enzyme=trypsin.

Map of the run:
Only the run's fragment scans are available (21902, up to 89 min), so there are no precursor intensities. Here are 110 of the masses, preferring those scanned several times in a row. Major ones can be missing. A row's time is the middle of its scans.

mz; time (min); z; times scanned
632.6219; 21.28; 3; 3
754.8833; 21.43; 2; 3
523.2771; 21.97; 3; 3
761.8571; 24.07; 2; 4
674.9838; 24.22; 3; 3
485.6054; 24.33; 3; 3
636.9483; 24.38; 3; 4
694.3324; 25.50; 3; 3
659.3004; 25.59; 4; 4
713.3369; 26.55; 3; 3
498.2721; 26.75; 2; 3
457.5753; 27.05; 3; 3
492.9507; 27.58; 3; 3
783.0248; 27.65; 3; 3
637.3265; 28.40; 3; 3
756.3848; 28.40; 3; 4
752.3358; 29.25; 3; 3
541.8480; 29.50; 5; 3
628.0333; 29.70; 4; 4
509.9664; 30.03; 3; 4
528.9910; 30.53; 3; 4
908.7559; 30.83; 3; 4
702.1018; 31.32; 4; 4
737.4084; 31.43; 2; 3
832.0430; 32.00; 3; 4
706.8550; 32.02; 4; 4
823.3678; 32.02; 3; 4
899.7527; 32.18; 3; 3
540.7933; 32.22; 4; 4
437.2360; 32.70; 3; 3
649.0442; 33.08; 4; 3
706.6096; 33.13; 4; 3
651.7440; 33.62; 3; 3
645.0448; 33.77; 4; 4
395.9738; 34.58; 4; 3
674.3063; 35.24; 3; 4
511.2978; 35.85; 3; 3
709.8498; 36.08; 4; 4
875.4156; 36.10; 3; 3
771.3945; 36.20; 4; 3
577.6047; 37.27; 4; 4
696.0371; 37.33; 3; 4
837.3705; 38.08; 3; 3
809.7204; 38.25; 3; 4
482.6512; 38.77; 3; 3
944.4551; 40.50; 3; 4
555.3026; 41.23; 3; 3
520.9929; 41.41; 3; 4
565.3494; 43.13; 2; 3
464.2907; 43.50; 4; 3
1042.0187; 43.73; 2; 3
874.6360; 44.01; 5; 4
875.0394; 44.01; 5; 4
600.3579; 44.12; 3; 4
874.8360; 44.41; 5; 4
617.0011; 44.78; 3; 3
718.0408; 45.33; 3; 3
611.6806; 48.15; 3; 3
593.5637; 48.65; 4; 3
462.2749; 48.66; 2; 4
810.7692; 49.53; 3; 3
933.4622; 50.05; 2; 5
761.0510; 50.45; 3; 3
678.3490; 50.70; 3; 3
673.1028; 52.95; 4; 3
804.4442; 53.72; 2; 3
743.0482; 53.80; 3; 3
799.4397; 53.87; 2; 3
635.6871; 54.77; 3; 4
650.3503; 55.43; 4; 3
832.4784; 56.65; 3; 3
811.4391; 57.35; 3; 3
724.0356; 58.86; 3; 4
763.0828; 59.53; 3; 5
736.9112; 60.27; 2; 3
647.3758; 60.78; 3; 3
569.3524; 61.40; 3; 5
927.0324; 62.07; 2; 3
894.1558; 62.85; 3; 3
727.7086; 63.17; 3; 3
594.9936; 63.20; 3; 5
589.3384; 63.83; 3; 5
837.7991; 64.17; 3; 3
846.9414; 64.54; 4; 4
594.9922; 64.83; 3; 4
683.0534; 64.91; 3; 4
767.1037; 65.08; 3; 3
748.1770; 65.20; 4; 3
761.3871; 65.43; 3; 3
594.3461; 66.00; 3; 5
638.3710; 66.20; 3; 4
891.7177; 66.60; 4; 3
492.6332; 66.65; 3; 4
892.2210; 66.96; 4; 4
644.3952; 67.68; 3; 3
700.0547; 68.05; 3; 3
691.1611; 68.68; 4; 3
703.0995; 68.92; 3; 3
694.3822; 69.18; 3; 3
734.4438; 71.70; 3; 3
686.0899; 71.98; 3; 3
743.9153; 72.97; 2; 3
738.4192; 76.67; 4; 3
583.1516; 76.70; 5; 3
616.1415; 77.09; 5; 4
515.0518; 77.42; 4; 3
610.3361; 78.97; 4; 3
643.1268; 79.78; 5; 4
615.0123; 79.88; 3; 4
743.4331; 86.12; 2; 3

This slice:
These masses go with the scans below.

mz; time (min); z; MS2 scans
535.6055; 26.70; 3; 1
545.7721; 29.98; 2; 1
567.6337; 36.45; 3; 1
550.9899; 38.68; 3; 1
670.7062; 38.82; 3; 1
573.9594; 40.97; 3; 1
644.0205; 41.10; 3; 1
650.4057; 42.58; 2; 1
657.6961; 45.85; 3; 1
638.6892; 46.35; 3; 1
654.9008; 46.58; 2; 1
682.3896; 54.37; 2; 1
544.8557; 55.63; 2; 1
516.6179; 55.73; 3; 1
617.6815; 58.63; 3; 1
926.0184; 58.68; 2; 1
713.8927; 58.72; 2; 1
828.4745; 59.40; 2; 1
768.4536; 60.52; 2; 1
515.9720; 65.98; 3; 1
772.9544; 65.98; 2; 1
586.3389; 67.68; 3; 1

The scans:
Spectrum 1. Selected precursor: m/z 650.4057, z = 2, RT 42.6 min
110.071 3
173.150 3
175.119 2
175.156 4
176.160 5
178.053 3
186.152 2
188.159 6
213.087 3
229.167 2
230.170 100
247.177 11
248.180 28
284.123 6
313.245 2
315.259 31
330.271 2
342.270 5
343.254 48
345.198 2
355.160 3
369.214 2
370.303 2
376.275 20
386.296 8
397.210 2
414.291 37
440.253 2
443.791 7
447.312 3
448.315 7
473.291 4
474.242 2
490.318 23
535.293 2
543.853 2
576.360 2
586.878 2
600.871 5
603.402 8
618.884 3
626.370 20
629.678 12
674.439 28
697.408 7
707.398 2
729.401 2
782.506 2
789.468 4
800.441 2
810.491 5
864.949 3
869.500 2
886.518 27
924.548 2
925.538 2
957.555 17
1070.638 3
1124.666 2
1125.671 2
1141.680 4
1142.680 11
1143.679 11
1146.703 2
Best match: (+229.16)-IAPDAINK(+229.16), confident, 99%
Annotated peaks:
376.275	y1
490.318	y2
603.402	y3
674.439	y4
789.468	y5
886.518	y6
957.555	y7
343.254	b1
414.291	b2
626.370	b4
697.408	b5
810.491	b6
473.291	y2-NH3
869.500	y6-NH3
315.259	a1
386.296	a2
213.087	int(PD)
284.123	int(APD)
355.160	int(APDA)
397.210	int(PDAI)
230.170	cleaved tag

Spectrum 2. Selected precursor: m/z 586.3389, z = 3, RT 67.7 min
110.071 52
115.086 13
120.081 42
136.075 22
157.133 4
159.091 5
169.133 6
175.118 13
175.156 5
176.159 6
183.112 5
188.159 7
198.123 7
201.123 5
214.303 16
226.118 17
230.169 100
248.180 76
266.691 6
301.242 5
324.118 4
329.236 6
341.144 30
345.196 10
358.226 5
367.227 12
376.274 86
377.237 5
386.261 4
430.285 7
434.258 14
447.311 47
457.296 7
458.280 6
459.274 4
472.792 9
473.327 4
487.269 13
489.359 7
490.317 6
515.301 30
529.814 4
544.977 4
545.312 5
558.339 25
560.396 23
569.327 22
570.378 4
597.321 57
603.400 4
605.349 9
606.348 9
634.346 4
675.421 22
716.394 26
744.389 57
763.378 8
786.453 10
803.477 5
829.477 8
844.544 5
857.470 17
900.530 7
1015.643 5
Best match: (+229.16)-FGYFLPQDLAK(+229.16), confident, 99%
Annotated peaks:
376.274	y1
447.311	y2
560.396	y3
675.421	y4
803.477	y5
900.530	y6
377.237	b1
434.258	b2
597.321	b3
744.389	b4
857.470	b5
430.285	y2-NH3
786.453	y5-NH3
569.327	a3
716.394	a4
829.477	a5
198.123	int(PQ-CO)
226.118	int(PQ)
341.144	int(PQD)
120.081	imm(F)
136.075	imm(Y)
230.169	cleaved tag

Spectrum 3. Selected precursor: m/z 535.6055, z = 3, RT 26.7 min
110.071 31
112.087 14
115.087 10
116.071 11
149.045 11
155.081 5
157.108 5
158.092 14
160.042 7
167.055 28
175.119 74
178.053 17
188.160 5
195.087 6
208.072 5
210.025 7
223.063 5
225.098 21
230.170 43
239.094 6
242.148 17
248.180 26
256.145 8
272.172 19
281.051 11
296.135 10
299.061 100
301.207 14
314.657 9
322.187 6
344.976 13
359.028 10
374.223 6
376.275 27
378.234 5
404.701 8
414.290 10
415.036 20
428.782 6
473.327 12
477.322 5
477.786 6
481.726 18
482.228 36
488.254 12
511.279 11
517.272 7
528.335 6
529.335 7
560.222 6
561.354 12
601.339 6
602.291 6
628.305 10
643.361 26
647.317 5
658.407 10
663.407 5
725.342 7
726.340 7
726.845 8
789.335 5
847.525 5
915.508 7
Best match: (+229.16)-ALNDC(+57.02)RENVER, confident, 99%
Annotated peaks:
175.119	y1
517.272	y4
481.726	y7++
301.207	b1
414.290	b2
528.335	b3
643.361	b4
157.108	y1-H2O
158.092	y1-NH3
628.305	y5-H2O
314.657	y5-H2O++
560.222	int(C(+57.02)REN)
112.087	imm(R-NH3)
230.170	cleaved tag

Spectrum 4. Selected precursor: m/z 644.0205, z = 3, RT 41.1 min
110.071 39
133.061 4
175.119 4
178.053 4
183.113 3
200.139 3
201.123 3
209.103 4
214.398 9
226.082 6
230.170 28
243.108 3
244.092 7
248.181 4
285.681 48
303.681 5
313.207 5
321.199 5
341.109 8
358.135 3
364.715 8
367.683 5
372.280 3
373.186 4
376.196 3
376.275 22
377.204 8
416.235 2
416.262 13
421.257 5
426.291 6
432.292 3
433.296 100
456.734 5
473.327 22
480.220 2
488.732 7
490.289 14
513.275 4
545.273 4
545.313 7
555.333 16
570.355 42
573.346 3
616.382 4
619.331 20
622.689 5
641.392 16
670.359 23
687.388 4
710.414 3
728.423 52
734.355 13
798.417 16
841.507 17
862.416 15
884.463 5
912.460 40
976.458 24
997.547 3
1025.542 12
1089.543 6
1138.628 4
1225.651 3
Best match: (+229.16)-M(+15.99)LEDQNLISAHGK(+229.16), confident, 99%
Annotated peaks:
376.275	y1
433.296	y2
570.355	y3
285.681	y3++
641.392	y4
321.199	y4++
728.423	y5
364.715	y5++
841.507	y6
421.257	y6++
377.204	b1
490.289	b2
619.331	b3
734.355	b4
862.416	b5
976.458	b6
1089.543	b7
710.414	y5-H2O
426.291	b2-CH4SO
555.333	b3-CH4SO
670.359	b4-CH4SO
798.417	b5-CH4SO
912.460	b6-CH4SO
1025.542	b7-CH4SO
1138.628	b8-CH4SO
622.689	precursor-CH4SO+++
183.113	int(IS-H2O)
201.123	int(IS)
209.103	int(AH)
243.108	int(QN)
244.092	int(DQ)
358.135	int(DQN)
110.071	imm(H)
230.170	cleaved tag

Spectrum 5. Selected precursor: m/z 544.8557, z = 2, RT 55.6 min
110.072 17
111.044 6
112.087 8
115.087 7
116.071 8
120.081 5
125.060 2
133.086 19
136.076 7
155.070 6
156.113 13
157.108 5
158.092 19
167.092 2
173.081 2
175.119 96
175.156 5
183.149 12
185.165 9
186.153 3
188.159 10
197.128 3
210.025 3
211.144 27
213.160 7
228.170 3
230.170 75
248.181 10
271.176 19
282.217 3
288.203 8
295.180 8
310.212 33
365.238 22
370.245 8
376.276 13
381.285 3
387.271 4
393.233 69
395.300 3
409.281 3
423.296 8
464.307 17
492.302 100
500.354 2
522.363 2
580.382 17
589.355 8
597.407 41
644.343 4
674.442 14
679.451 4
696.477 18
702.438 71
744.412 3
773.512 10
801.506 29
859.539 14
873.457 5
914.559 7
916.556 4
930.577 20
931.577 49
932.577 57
Best match: (+229.16)-YVPLVLR, confident, 99%
Annotated peaks:
175.119	y1
288.203	y2
387.271	y3
500.354	y4
597.407	y5
696.477	y6
393.233	b1
492.302	b2
589.355	b3
702.438	b4
801.506	b5
157.108	y1-H2O
158.092	y1-NH3
271.176	y2-NH3
370.245	y3-NH3
580.382	y5-NH3
679.451	y6-NH3
365.238	a1
464.307	a2
674.442	a4
773.512	a5
183.149	int(PL-CO)
185.165	int(LV-CO)
197.128	int(VP)
211.144	int(PL)
213.160	int(LV)
310.212	int(VPL)
409.281	int(VPLV)
423.296	int(PLVL)
112.087	imm(R-NH3)
136.076	imm(Y)
230.170	cleaved tag

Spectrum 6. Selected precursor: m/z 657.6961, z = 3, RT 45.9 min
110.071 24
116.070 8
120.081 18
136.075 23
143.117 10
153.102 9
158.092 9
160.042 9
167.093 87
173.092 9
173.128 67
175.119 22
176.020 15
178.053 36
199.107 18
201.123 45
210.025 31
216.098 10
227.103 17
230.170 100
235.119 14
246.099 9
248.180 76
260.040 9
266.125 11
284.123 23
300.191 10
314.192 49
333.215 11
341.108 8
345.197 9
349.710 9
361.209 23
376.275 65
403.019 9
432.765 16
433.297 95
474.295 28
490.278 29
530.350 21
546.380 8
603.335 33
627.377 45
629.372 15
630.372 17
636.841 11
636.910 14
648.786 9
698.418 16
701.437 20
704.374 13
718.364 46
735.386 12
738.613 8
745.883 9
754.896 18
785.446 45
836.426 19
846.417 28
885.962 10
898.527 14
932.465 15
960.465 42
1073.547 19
Best match: (+229.16)-MLEDQNLISAH(+57.02)GK(+229.16), probable, 90%
Annotated peaks:
376.275	y1
433.297	y2
627.377	y3
314.192	y3++
698.418	y4
349.710	y4++
785.446	y5
898.527	y6
361.209	b1
474.295	b2
603.335	b3
718.364	b4
846.417	b5
960.465	b6
1073.547	b7
333.215	a1
932.465	a6
110.071	imm(H)
230.170	cleaved tag

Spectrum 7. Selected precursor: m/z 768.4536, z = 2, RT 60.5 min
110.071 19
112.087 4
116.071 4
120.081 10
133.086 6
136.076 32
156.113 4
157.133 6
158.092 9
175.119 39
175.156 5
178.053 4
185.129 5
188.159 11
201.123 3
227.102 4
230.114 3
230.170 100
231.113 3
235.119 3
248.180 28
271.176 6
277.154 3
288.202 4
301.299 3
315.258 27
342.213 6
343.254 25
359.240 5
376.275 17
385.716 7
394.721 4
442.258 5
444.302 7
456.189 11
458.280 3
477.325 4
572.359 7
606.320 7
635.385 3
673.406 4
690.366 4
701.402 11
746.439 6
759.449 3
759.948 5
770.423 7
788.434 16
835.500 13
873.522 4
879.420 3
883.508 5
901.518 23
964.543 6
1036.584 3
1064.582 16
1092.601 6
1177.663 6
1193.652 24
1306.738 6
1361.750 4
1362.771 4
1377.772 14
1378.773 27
Best match: (+229.16)-ITQESLYLALR, confident, 99%
Annotated peaks:
175.119	y1
288.202	y2
359.240	y3
635.385	y5
835.500	y7
964.543	y8
1092.601	y9
1193.652	y10
343.254	b1
444.302	b2
572.359	b3
701.402	b4
788.434	b5
901.518	b6
1064.582	b7
1177.663	b8
158.092	y1-NH3
271.176	y2-NH3
342.213	y3-NH3
770.423	b5-H2O
883.508	b6-H2O
315.258	a1
673.406	a4
873.522	a6
1036.584	a7
759.449	precursor-H2O++
157.133	int(LA-CO)
185.129	int(LA)
201.123	int(SL)
230.114	int(TQ)
277.154	int(LY)
112.087	imm(R-NH3)
136.076	imm(Y)
230.170	cleaved tag
759.948	precursor-H2O++ isotope

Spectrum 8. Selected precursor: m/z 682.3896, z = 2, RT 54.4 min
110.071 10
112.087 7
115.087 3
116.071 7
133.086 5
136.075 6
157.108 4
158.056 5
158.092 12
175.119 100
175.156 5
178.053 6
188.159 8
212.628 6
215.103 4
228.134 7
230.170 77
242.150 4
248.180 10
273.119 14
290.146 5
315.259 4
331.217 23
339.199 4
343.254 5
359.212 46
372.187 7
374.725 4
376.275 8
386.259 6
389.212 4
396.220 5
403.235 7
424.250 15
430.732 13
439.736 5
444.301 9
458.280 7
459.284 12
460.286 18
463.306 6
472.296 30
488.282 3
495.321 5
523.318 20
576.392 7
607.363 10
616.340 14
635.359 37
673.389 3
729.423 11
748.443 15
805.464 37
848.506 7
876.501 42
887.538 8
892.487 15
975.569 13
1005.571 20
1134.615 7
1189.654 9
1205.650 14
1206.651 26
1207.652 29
Best match: (+229.16)-ELYLGAVVDR, confident, 99%
Annotated peaks:
175.119	y1
290.146	y2
389.212	y3
488.282	y4
616.340	y6
729.423	y7
892.487	y8
1005.571	y9
359.212	b1
472.296	b2
635.359	b3
748.443	b4
805.464	b5
876.501	b6
975.569	b7
1189.654	b9
157.108	y1-H2O
158.092	y1-NH3
273.119	y2-NH3
372.187	y3-NH3
331.217	a1
444.301	a2
607.363	a3
848.506	a6
673.389	precursor-H2O++
215.103	int(VD)
228.134	int(GAV)
242.150	int(LGA)
112.087	imm(R-NH3)
136.075	imm(Y)
230.170	cleaved tag

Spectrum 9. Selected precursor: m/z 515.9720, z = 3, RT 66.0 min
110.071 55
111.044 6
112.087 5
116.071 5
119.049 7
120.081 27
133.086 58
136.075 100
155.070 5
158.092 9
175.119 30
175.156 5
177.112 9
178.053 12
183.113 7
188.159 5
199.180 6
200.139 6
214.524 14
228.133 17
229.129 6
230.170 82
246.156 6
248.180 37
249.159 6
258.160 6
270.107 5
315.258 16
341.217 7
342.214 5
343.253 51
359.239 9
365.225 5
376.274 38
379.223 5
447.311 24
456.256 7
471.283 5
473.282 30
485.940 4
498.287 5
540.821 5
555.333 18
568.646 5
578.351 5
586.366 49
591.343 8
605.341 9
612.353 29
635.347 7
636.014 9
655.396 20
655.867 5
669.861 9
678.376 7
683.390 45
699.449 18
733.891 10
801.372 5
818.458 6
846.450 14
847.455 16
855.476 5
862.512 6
Best match: (+229.16)-LPDGAYLLNLAR selected as M+1, confident, 99%
Annotated peaks:
175.119	y1
246.156	y2
359.239	y3
473.282	y4
586.366	y5
699.449	y6
862.512	y7
343.253	b1
555.333	b3
612.353	b4
683.390	b5
846.450	b6
158.092	y1-NH3
229.129	y2-NH3
342.214	y3-NH3
456.256	y4-NH3
315.258	a1
655.396	a5
818.458	a6
200.139	int(LN-CO)
228.133	int(LN)
270.107	int(PDG)
341.217	int(LLN)
112.087	imm(R-NH3)
136.075	imm(Y)
230.170	cleaved tag
847.455	b6 isotope

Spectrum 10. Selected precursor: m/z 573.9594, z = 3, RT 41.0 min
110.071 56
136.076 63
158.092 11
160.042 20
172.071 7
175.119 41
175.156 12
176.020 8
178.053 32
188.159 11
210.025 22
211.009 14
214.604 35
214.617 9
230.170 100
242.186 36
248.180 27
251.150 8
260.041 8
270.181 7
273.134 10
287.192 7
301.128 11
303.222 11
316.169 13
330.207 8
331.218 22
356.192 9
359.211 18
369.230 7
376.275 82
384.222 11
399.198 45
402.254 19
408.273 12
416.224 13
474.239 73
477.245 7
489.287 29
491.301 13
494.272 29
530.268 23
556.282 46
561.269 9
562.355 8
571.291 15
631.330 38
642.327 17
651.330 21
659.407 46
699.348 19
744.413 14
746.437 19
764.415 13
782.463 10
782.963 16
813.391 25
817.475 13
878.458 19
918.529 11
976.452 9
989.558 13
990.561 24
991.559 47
Best match: (+229.16)-EDPAGNYIHYGVR, confident, 99%
Annotated peaks:
175.119	y1
494.272	y4
631.330	y5
316.169	y5++
744.413	y6
359.211	b1
474.239	b2
571.291	b3
642.327	b4
699.348	b5
813.391	b6
976.452	b7
158.092	y1-NH3
477.245	y4-NH3
331.218	a1
110.071	imm(H)
136.076	imm(Y)
230.170	cleaved tag

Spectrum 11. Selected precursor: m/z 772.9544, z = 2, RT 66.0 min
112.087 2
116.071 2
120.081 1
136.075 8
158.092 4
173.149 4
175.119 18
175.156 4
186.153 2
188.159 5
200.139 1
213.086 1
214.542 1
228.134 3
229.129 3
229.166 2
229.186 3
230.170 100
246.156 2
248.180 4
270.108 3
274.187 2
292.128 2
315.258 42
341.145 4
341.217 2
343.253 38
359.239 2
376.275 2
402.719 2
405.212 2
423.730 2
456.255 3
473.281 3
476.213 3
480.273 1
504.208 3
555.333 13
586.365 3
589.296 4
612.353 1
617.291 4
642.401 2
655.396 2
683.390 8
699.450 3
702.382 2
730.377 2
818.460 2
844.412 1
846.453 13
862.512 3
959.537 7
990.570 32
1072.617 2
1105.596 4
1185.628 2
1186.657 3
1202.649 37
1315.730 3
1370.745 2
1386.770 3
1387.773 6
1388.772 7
Best match: (+229.16)-LPDGAYLLNLAR, confident, 99%
Annotated peaks:
175.119	y1
246.156	y2
359.239	y3
473.281	y4
586.365	y5
699.450	y6
862.512	y7
990.570	y9
1105.596	y10
1202.649	y11
343.253	b1
555.333	b3
612.353	b4
683.390	b5
846.453	b6
959.537	b7
1072.617	b8
1186.657	b9
158.092	y1-NH3
229.129	y2-NH3
456.255	y4-NH3
1185.628	y11-NH3
315.258	a1
655.396	a5
818.460	a6
200.139	int(LN-CO)
213.086	int(PD)
228.134	int(LN)
270.108	int(PDG)
292.128	int(GAY)
341.145	int(PDGA)
341.217	int(LLN)
405.212	int(GAYL)
504.208	int(PDGAY)
617.291	int(PDGAYL)
112.087	imm(R-NH3)
136.075	imm(Y)
230.170	cleaved tag

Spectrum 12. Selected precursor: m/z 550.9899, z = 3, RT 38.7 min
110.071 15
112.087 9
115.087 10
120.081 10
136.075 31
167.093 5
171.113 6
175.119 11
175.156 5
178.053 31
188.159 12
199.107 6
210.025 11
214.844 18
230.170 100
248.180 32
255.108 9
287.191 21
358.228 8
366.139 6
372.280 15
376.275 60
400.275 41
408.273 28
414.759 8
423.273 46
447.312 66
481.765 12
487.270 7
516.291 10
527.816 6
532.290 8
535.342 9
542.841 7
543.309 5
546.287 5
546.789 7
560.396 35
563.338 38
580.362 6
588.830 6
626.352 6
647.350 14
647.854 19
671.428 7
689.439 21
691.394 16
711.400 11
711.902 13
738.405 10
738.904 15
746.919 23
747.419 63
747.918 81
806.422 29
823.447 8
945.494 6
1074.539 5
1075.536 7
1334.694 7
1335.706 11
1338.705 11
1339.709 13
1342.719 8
Best match: (+229.16)-GLYQDRELAK(+229.16), confident, 99%
Annotated peaks:
376.275	y1
447.312	y2
560.396	y3
689.439	y4
423.273	y5++
626.352	y8++
287.191	b1
400.275	b2
563.338	b3
691.394	b4
806.422	b5
481.765	b6++
546.287	b7++
671.428	y4-H2O
414.759	y5-NH3++
945.494	b6-NH3
1074.539	b7-NH3
372.280	a2
535.342	a3
112.087	imm(R-NH3)
136.075	imm(Y)
230.170	cleaved tag

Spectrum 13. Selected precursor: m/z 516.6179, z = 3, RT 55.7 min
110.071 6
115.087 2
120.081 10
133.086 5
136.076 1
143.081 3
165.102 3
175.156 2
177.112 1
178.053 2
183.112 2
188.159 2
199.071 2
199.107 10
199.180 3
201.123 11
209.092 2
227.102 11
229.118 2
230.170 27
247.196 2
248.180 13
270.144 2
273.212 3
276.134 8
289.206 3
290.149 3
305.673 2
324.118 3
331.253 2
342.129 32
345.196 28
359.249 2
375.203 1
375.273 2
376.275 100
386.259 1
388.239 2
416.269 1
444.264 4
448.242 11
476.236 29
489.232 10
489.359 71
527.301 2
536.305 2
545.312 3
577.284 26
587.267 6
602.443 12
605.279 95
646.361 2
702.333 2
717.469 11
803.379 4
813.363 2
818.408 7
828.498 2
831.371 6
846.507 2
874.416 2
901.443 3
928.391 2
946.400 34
Best match: (+229.16)-DMEPEDLLK(+229.16), confident, 99%
Annotated peaks:
376.275	y1
489.359	y2
602.443	y3
717.469	y4
846.507	y5
345.196	b1
476.236	b2
605.279	b3
702.333	b4
831.371	b5
946.400	b6
359.249	y1-NH3
828.498	y5-H2O
587.267	b3-H2O
813.363	b5-H2O
928.391	b6-H2O
448.242	a2
577.284	a3
803.379	a5
199.107	int(EP-CO)
201.123	int(DL-CO)
209.092	int(EP-H2O)
227.102	int(EP)
229.118	int(DL)
324.118	int(PED-H2O)
342.129	int(PED)
230.170	cleaved tag

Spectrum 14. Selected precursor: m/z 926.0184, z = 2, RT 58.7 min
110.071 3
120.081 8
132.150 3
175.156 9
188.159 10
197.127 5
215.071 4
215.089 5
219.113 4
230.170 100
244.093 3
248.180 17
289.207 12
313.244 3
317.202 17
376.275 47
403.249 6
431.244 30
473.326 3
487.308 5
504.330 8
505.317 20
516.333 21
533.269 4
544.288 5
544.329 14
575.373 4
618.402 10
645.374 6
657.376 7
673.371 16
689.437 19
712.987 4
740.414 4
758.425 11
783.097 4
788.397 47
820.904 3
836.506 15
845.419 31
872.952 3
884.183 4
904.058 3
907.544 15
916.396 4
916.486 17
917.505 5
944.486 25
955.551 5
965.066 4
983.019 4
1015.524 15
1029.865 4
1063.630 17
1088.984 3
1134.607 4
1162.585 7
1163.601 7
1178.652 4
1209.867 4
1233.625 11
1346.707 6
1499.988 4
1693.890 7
Best match: (+229.16)-SNLEDGVAFAIEK(+229.16), confident, 99%
Annotated peaks:
376.275	y1
505.317	y2
618.402	y3
689.437	y4
836.506	y5
907.544	y6
1063.630	y8
1178.652	y9
317.202	b1
431.244	b2
544.329	b3
673.371	b4
788.397	b5
845.419	b6
944.486	b7
1015.524	b8
1162.585	b9
1233.625	b10
1346.707	b11
487.308	y2-H2O
289.207	a1
403.249	a2
516.333	a3
645.374	a4
916.486	a7
917.505	precursor-NH3++
219.113	int(AF)
120.081	imm(F)
230.170	cleaved tag

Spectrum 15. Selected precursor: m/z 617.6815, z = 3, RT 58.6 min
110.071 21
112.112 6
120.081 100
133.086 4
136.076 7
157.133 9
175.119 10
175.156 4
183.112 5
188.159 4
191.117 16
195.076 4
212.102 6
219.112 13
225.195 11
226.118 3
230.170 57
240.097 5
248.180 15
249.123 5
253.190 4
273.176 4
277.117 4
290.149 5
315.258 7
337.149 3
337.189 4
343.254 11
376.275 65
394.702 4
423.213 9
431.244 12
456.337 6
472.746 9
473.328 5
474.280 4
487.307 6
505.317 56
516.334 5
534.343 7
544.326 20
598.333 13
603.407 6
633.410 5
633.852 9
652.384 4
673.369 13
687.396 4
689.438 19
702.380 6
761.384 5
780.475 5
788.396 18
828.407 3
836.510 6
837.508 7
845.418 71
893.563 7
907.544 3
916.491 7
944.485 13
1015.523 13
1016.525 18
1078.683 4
Same neutral mass as scan 14, in a different charge state and at about the same time. The peaks in common include that scan's b6, b7, b8, y1, y2, y4, y5 and y6.
Best match: (+229.16)-SNLEDGVAFAIEK(+229.16), confident, 99%
Annotated peaks:
376.275	y1
505.317	y2
689.438	y4
836.510	y5
907.544	y6
431.244	b2
544.326	b3
673.369	b4
788.396	b5
845.418	b6
944.485	b7
1015.523	b8
487.307	y2-H2O
702.380	y11-NH3++
516.334	a3
916.491	a7
191.117	int(AF-CO)
219.112	int(AF)
290.149	int(AFA)
120.081	imm(F)
230.170	cleaved tag

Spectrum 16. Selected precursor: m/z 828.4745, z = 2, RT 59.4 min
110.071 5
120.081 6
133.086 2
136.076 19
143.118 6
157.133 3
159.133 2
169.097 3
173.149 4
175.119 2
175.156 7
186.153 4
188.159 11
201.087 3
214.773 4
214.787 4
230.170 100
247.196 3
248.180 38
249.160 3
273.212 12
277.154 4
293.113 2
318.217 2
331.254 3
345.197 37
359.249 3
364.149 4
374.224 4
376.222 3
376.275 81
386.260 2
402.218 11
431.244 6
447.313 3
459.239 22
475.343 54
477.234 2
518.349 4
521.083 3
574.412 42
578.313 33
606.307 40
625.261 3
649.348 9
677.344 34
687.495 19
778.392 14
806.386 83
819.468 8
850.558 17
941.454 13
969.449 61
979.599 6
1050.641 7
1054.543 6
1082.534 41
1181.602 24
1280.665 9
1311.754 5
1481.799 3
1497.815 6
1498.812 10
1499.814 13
Best match: (+229.16)-DGGFAEYIVVK(+229.16), confident, 99%
Annotated peaks:
376.275	y1
475.343	y2
574.412	y3
687.495	y4
850.558	y5
979.599	y6
1050.641	y7
1311.754	y10
345.197	b1
402.218	b2
459.239	b3
606.307	b4
677.344	b5
806.386	b6
969.449	b7
1082.534	b8
1181.602	b9
1280.665	b10
359.249	y1-NH3
374.224	a2
431.244	a3
578.313	a4
649.348	a5
778.392	a6
941.454	a7
1054.543	a8
819.468	precursor-H2O++
201.087	int(AE)
249.160	int(YI-CO)
277.154	int(YI)
293.113	int(EY)
364.149	int(AEY)
376.222	int(YIV)
477.234	int(AEYI)
120.081	imm(F)
136.076	imm(Y)
230.170	cleaved tag

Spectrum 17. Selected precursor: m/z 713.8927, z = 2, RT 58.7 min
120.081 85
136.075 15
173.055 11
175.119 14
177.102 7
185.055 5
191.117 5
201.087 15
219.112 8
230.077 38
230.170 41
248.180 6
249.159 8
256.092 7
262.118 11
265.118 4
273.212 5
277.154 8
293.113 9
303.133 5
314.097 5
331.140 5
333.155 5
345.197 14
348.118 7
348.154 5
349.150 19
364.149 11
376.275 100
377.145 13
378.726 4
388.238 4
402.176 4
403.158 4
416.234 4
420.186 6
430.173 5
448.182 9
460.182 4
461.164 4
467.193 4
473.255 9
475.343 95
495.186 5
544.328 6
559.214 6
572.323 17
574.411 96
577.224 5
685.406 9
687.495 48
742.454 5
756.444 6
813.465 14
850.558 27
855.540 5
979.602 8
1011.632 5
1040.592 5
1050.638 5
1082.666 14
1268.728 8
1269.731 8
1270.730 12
Compared with scan 16, this peptide measures about 229.16 Da lighter. Shared peaks include scan 16's y1, y2, y3, y4, y5, y6 and y7. Moved by the same mass: scan 16's b2 to 173.055, b3 to 230.077, b4 to 377.145, b5 to 448.182, b6 to 577.224.
Best match: DGGFAEYIVVK(+229.16), confident, 99%
Annotated peaks:
376.275	y1
475.343	y2
574.411	y3
687.495	y4
850.558	y5
979.602	y6
1050.638	y7
173.055	b2
230.077	b3
377.145	b4
448.182	b5
577.224	b6
430.173	b5-H2O
559.214	b6-H2O
349.150	a4
420.186	a5
191.117	int(FA-CO)
201.087	int(AE)
219.112	int(FA)
249.159	int(YI-CO)
262.118	int(GGF)
265.118	int(EY-CO)
277.154	int(YI)
293.113	int(EY)
333.155	int(GGFA)
348.154	int(FAE)
364.149	int(AEY)
120.081	imm(F)
136.075	imm(Y)
230.170	cleaved tag

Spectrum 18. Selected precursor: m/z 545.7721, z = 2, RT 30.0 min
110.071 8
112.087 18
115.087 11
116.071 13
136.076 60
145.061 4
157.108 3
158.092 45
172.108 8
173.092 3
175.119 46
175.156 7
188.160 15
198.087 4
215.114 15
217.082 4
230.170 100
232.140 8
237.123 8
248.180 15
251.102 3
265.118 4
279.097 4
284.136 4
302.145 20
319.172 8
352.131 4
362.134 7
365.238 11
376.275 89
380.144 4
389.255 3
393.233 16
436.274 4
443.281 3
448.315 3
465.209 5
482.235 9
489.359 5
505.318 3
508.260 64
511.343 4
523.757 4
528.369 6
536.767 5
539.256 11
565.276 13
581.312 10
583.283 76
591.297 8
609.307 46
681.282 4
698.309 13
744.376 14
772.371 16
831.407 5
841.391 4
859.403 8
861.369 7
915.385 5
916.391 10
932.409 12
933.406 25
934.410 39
Best match: (+229.16)-YDTYSGR, confident, 99%
Annotated peaks:
175.119	y1
232.140	y2
319.172	y3
482.235	y4
583.283	y5
698.309	y6
393.233	b1
508.260	b2
609.307	b3
772.371	b4
859.403	b5
157.108	y1-H2O
158.092	y1-NH3
215.114	y2-NH3
302.145	y3-NH3
465.209	y4-NH3
565.276	y5-H2O
681.282	y6-NH3
591.297	b3-H2O
841.391	b5-H2O
365.238	a1
581.312	a3
744.376	a4
831.407	a5
536.767	precursor-H2O++
145.061	int(SG)
217.082	int(DT)
237.123	int(TY-CO)
251.102	int(YS)
265.118	int(TY)
362.134	int(DTY-H2O)
380.144	int(DTY)
112.087	imm(R-NH3)
136.076	imm(Y)
230.170	cleaved tag

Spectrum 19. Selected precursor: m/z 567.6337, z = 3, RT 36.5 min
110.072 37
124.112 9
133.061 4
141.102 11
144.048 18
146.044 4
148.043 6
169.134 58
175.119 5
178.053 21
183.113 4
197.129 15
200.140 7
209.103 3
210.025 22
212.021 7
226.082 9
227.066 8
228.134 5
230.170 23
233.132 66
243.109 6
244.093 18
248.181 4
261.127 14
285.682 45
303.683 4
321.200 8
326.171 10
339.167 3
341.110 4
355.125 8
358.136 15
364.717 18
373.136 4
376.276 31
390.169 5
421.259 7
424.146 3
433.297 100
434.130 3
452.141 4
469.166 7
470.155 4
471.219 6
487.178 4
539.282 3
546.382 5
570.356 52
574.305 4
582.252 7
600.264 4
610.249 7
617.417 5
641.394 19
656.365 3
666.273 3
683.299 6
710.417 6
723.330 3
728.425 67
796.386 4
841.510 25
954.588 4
Compared with scan 4, the neutral mass is about 229.16 Da lighter. Recurring here: that scan's y3, y3++, y4, y4++, y5, y5++, y6 and y6++. Moved by the same mass: scan 4's b2 to 261.127, b3 to 390.169.
Best match: M(+15.99)LEDQNLISAHGK(+229.16), confident, 99%
Annotated peaks:
376.276	y1
433.297	y2
570.356	y3
285.682	y3++
641.394	y4
321.200	y4++
728.425	y5
364.717	y5++
841.510	y6
421.259	y6++
954.588	y7
656.365	y10++
261.127	b2
390.169	b3
710.417	y5-H2O
197.129	b2-CH4SO
326.171	b3-CH4SO
683.299	b6-CH4SO
796.386	b7-CH4SO
233.132	a2
200.140	int(NL-CO)
209.103	int(AH)
228.134	int(NL)
243.109	int(QN)
244.093	int(DQ)
355.125	int(EDQ-H2O)
358.136	int(DQN)
373.136	int(EDQ)
471.219	int(DQNL)
487.178	int(EDQN)
110.072	imm(H)
230.170	cleaved tag

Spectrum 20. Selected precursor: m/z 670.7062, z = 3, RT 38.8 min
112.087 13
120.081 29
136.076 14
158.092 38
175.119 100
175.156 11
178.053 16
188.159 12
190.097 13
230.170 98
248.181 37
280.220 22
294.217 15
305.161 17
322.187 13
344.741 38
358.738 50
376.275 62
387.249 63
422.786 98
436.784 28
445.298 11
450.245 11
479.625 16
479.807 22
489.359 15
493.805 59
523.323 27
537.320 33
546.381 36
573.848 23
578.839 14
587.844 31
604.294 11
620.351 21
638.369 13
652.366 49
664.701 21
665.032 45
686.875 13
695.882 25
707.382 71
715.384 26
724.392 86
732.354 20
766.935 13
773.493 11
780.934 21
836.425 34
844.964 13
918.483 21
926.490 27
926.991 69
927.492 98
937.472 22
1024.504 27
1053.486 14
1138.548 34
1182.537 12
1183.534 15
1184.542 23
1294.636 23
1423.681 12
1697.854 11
Best match: (+229.16)-K(+229.16)EGVNSTESGLQFR, confident, 99%
Annotated peaks:
175.119	y1
322.187	y2
450.245	y3
620.351	y5
707.382	y6
836.425	y7
937.472	y8
1024.504	y9
1138.548	y10
1294.636	y12
1423.681	y13
294.217	b1++
358.738	b2++
773.493	b3
387.249	b3++
436.784	b4++
493.805	b5++
537.320	b6++
587.844	b7++
652.366	b8++
695.882	b9++
724.392	b10++
780.934	b11++
844.964	b12++
158.092	y1-NH3
305.161	y2-NH3
578.839	b7-H2O++
686.875	b9-H2O++
715.384	b10-H2O++
664.701	precursor-H2O+++
665.032	precursor-NH3+++
112.087	imm(R-NH3)
120.081	imm(F)
230.170	cleaved tag

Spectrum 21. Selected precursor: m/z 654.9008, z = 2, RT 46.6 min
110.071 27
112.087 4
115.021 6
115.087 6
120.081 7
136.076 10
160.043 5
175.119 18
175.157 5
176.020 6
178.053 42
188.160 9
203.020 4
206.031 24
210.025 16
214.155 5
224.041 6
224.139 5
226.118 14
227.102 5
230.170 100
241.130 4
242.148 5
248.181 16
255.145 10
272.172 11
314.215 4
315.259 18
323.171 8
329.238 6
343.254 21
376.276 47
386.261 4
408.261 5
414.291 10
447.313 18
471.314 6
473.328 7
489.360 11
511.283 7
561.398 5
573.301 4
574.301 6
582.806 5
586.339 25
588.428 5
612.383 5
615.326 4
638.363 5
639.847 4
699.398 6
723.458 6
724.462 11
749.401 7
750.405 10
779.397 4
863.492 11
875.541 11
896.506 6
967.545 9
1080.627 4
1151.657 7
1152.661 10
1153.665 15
Best match: (+229.16)-IAGDYIAK(+229.16), confident, 99%
Annotated peaks:
376.276	y1
447.313	y2
723.458	y4
343.254	b1
414.291	b2
471.314	b3
586.339	b4
749.401	b5
315.259	a1
136.076	imm(Y)
230.170	cleaved tag

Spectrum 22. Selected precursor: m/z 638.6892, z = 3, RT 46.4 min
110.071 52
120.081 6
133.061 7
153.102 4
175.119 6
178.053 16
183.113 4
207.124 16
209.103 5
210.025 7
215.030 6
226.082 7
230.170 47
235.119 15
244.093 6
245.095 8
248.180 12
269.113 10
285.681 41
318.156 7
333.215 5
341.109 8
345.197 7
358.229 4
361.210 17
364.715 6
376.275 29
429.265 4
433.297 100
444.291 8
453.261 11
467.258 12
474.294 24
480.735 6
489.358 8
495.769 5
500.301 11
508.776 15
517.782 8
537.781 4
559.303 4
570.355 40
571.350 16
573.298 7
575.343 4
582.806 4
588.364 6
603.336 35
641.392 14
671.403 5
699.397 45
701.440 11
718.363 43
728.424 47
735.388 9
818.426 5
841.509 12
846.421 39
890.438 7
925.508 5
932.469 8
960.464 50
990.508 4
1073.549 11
Against scan 6, this peptide measures about 57.02 Da lighter. Recurring here: that scan's b2, b3, b4, b5, b6, b7, y1 and y2. Shifted by that mass, divided by the ion's charge: that scan's y3 to 570.355, y3++ to 285.681, y4 to 641.392, y5 to 728.424, y6 to 841.509.
Best match: (+229.16)-MLEDQNLISAHGK(+229.16), confident, 99%
Annotated peaks:
376.275	y1
433.297	y2
570.355	y3
285.681	y3++
641.392	y4
728.424	y5
364.715	y5++
841.509	y6
361.210	b1
474.294	b2
603.336	b3
718.363	b4
846.421	b5
960.464	b6
1073.549	b7
333.215	a1
575.343	a3
818.426	a5
932.469	a6
209.103	int(AH)
244.093	int(DQ)
110.071	imm(H)
230.170	cleaved tag

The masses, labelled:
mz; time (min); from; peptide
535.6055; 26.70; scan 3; (+229.16)-ALNDC(+57.02)RENVER
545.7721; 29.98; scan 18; (+229.16)-YDTYSGR
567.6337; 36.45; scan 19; M(+15.99)LEDQNLISAHGK(+229.16)
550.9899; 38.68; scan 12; (+229.16)-GLYQDRELAK(+229.16)
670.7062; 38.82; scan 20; (+229.16)-K(+229.16)EGVNSTESGLQFR
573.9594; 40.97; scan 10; (+229.16)-EDPAGNYIHYGVR
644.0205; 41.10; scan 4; (+229.16)-M(+15.99)LEDQNLISAHGK(+229.16)
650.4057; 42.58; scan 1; (+229.16)-IAPDAINK(+229.16)
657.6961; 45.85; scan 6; (+229.16)-MLEDQNLISAH(+57.02)GK(+229.16)
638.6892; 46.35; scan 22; (+229.16)-MLEDQNLISAHGK(+229.16)
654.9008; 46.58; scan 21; (+229.16)-IAGDYIAK(+229.16)
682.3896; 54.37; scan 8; (+229.16)-ELYLGAVVDR
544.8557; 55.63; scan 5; (+229.16)-YVPLVLR
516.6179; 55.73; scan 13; (+229.16)-DMEPEDLLK(+229.16)
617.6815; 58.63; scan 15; (+229.16)-SNLEDGVAFAIEK(+229.16)
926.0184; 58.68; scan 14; (+229.16)-SNLEDGVAFAIEK(+229.16)
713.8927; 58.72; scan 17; DGGFAEYIVVK(+229.16)
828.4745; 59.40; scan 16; (+229.16)-DGGFAEYIVVK(+229.16)
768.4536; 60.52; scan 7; (+229.16)-ITQESLYLALR
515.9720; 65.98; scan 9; (+229.16)-LPDGAYLLNLAR selected as M+1
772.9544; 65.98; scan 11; (+229.16)-LPDGAYLLNLAR
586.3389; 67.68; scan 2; (+229.16)-FGYFLPQDLAK(+229.16)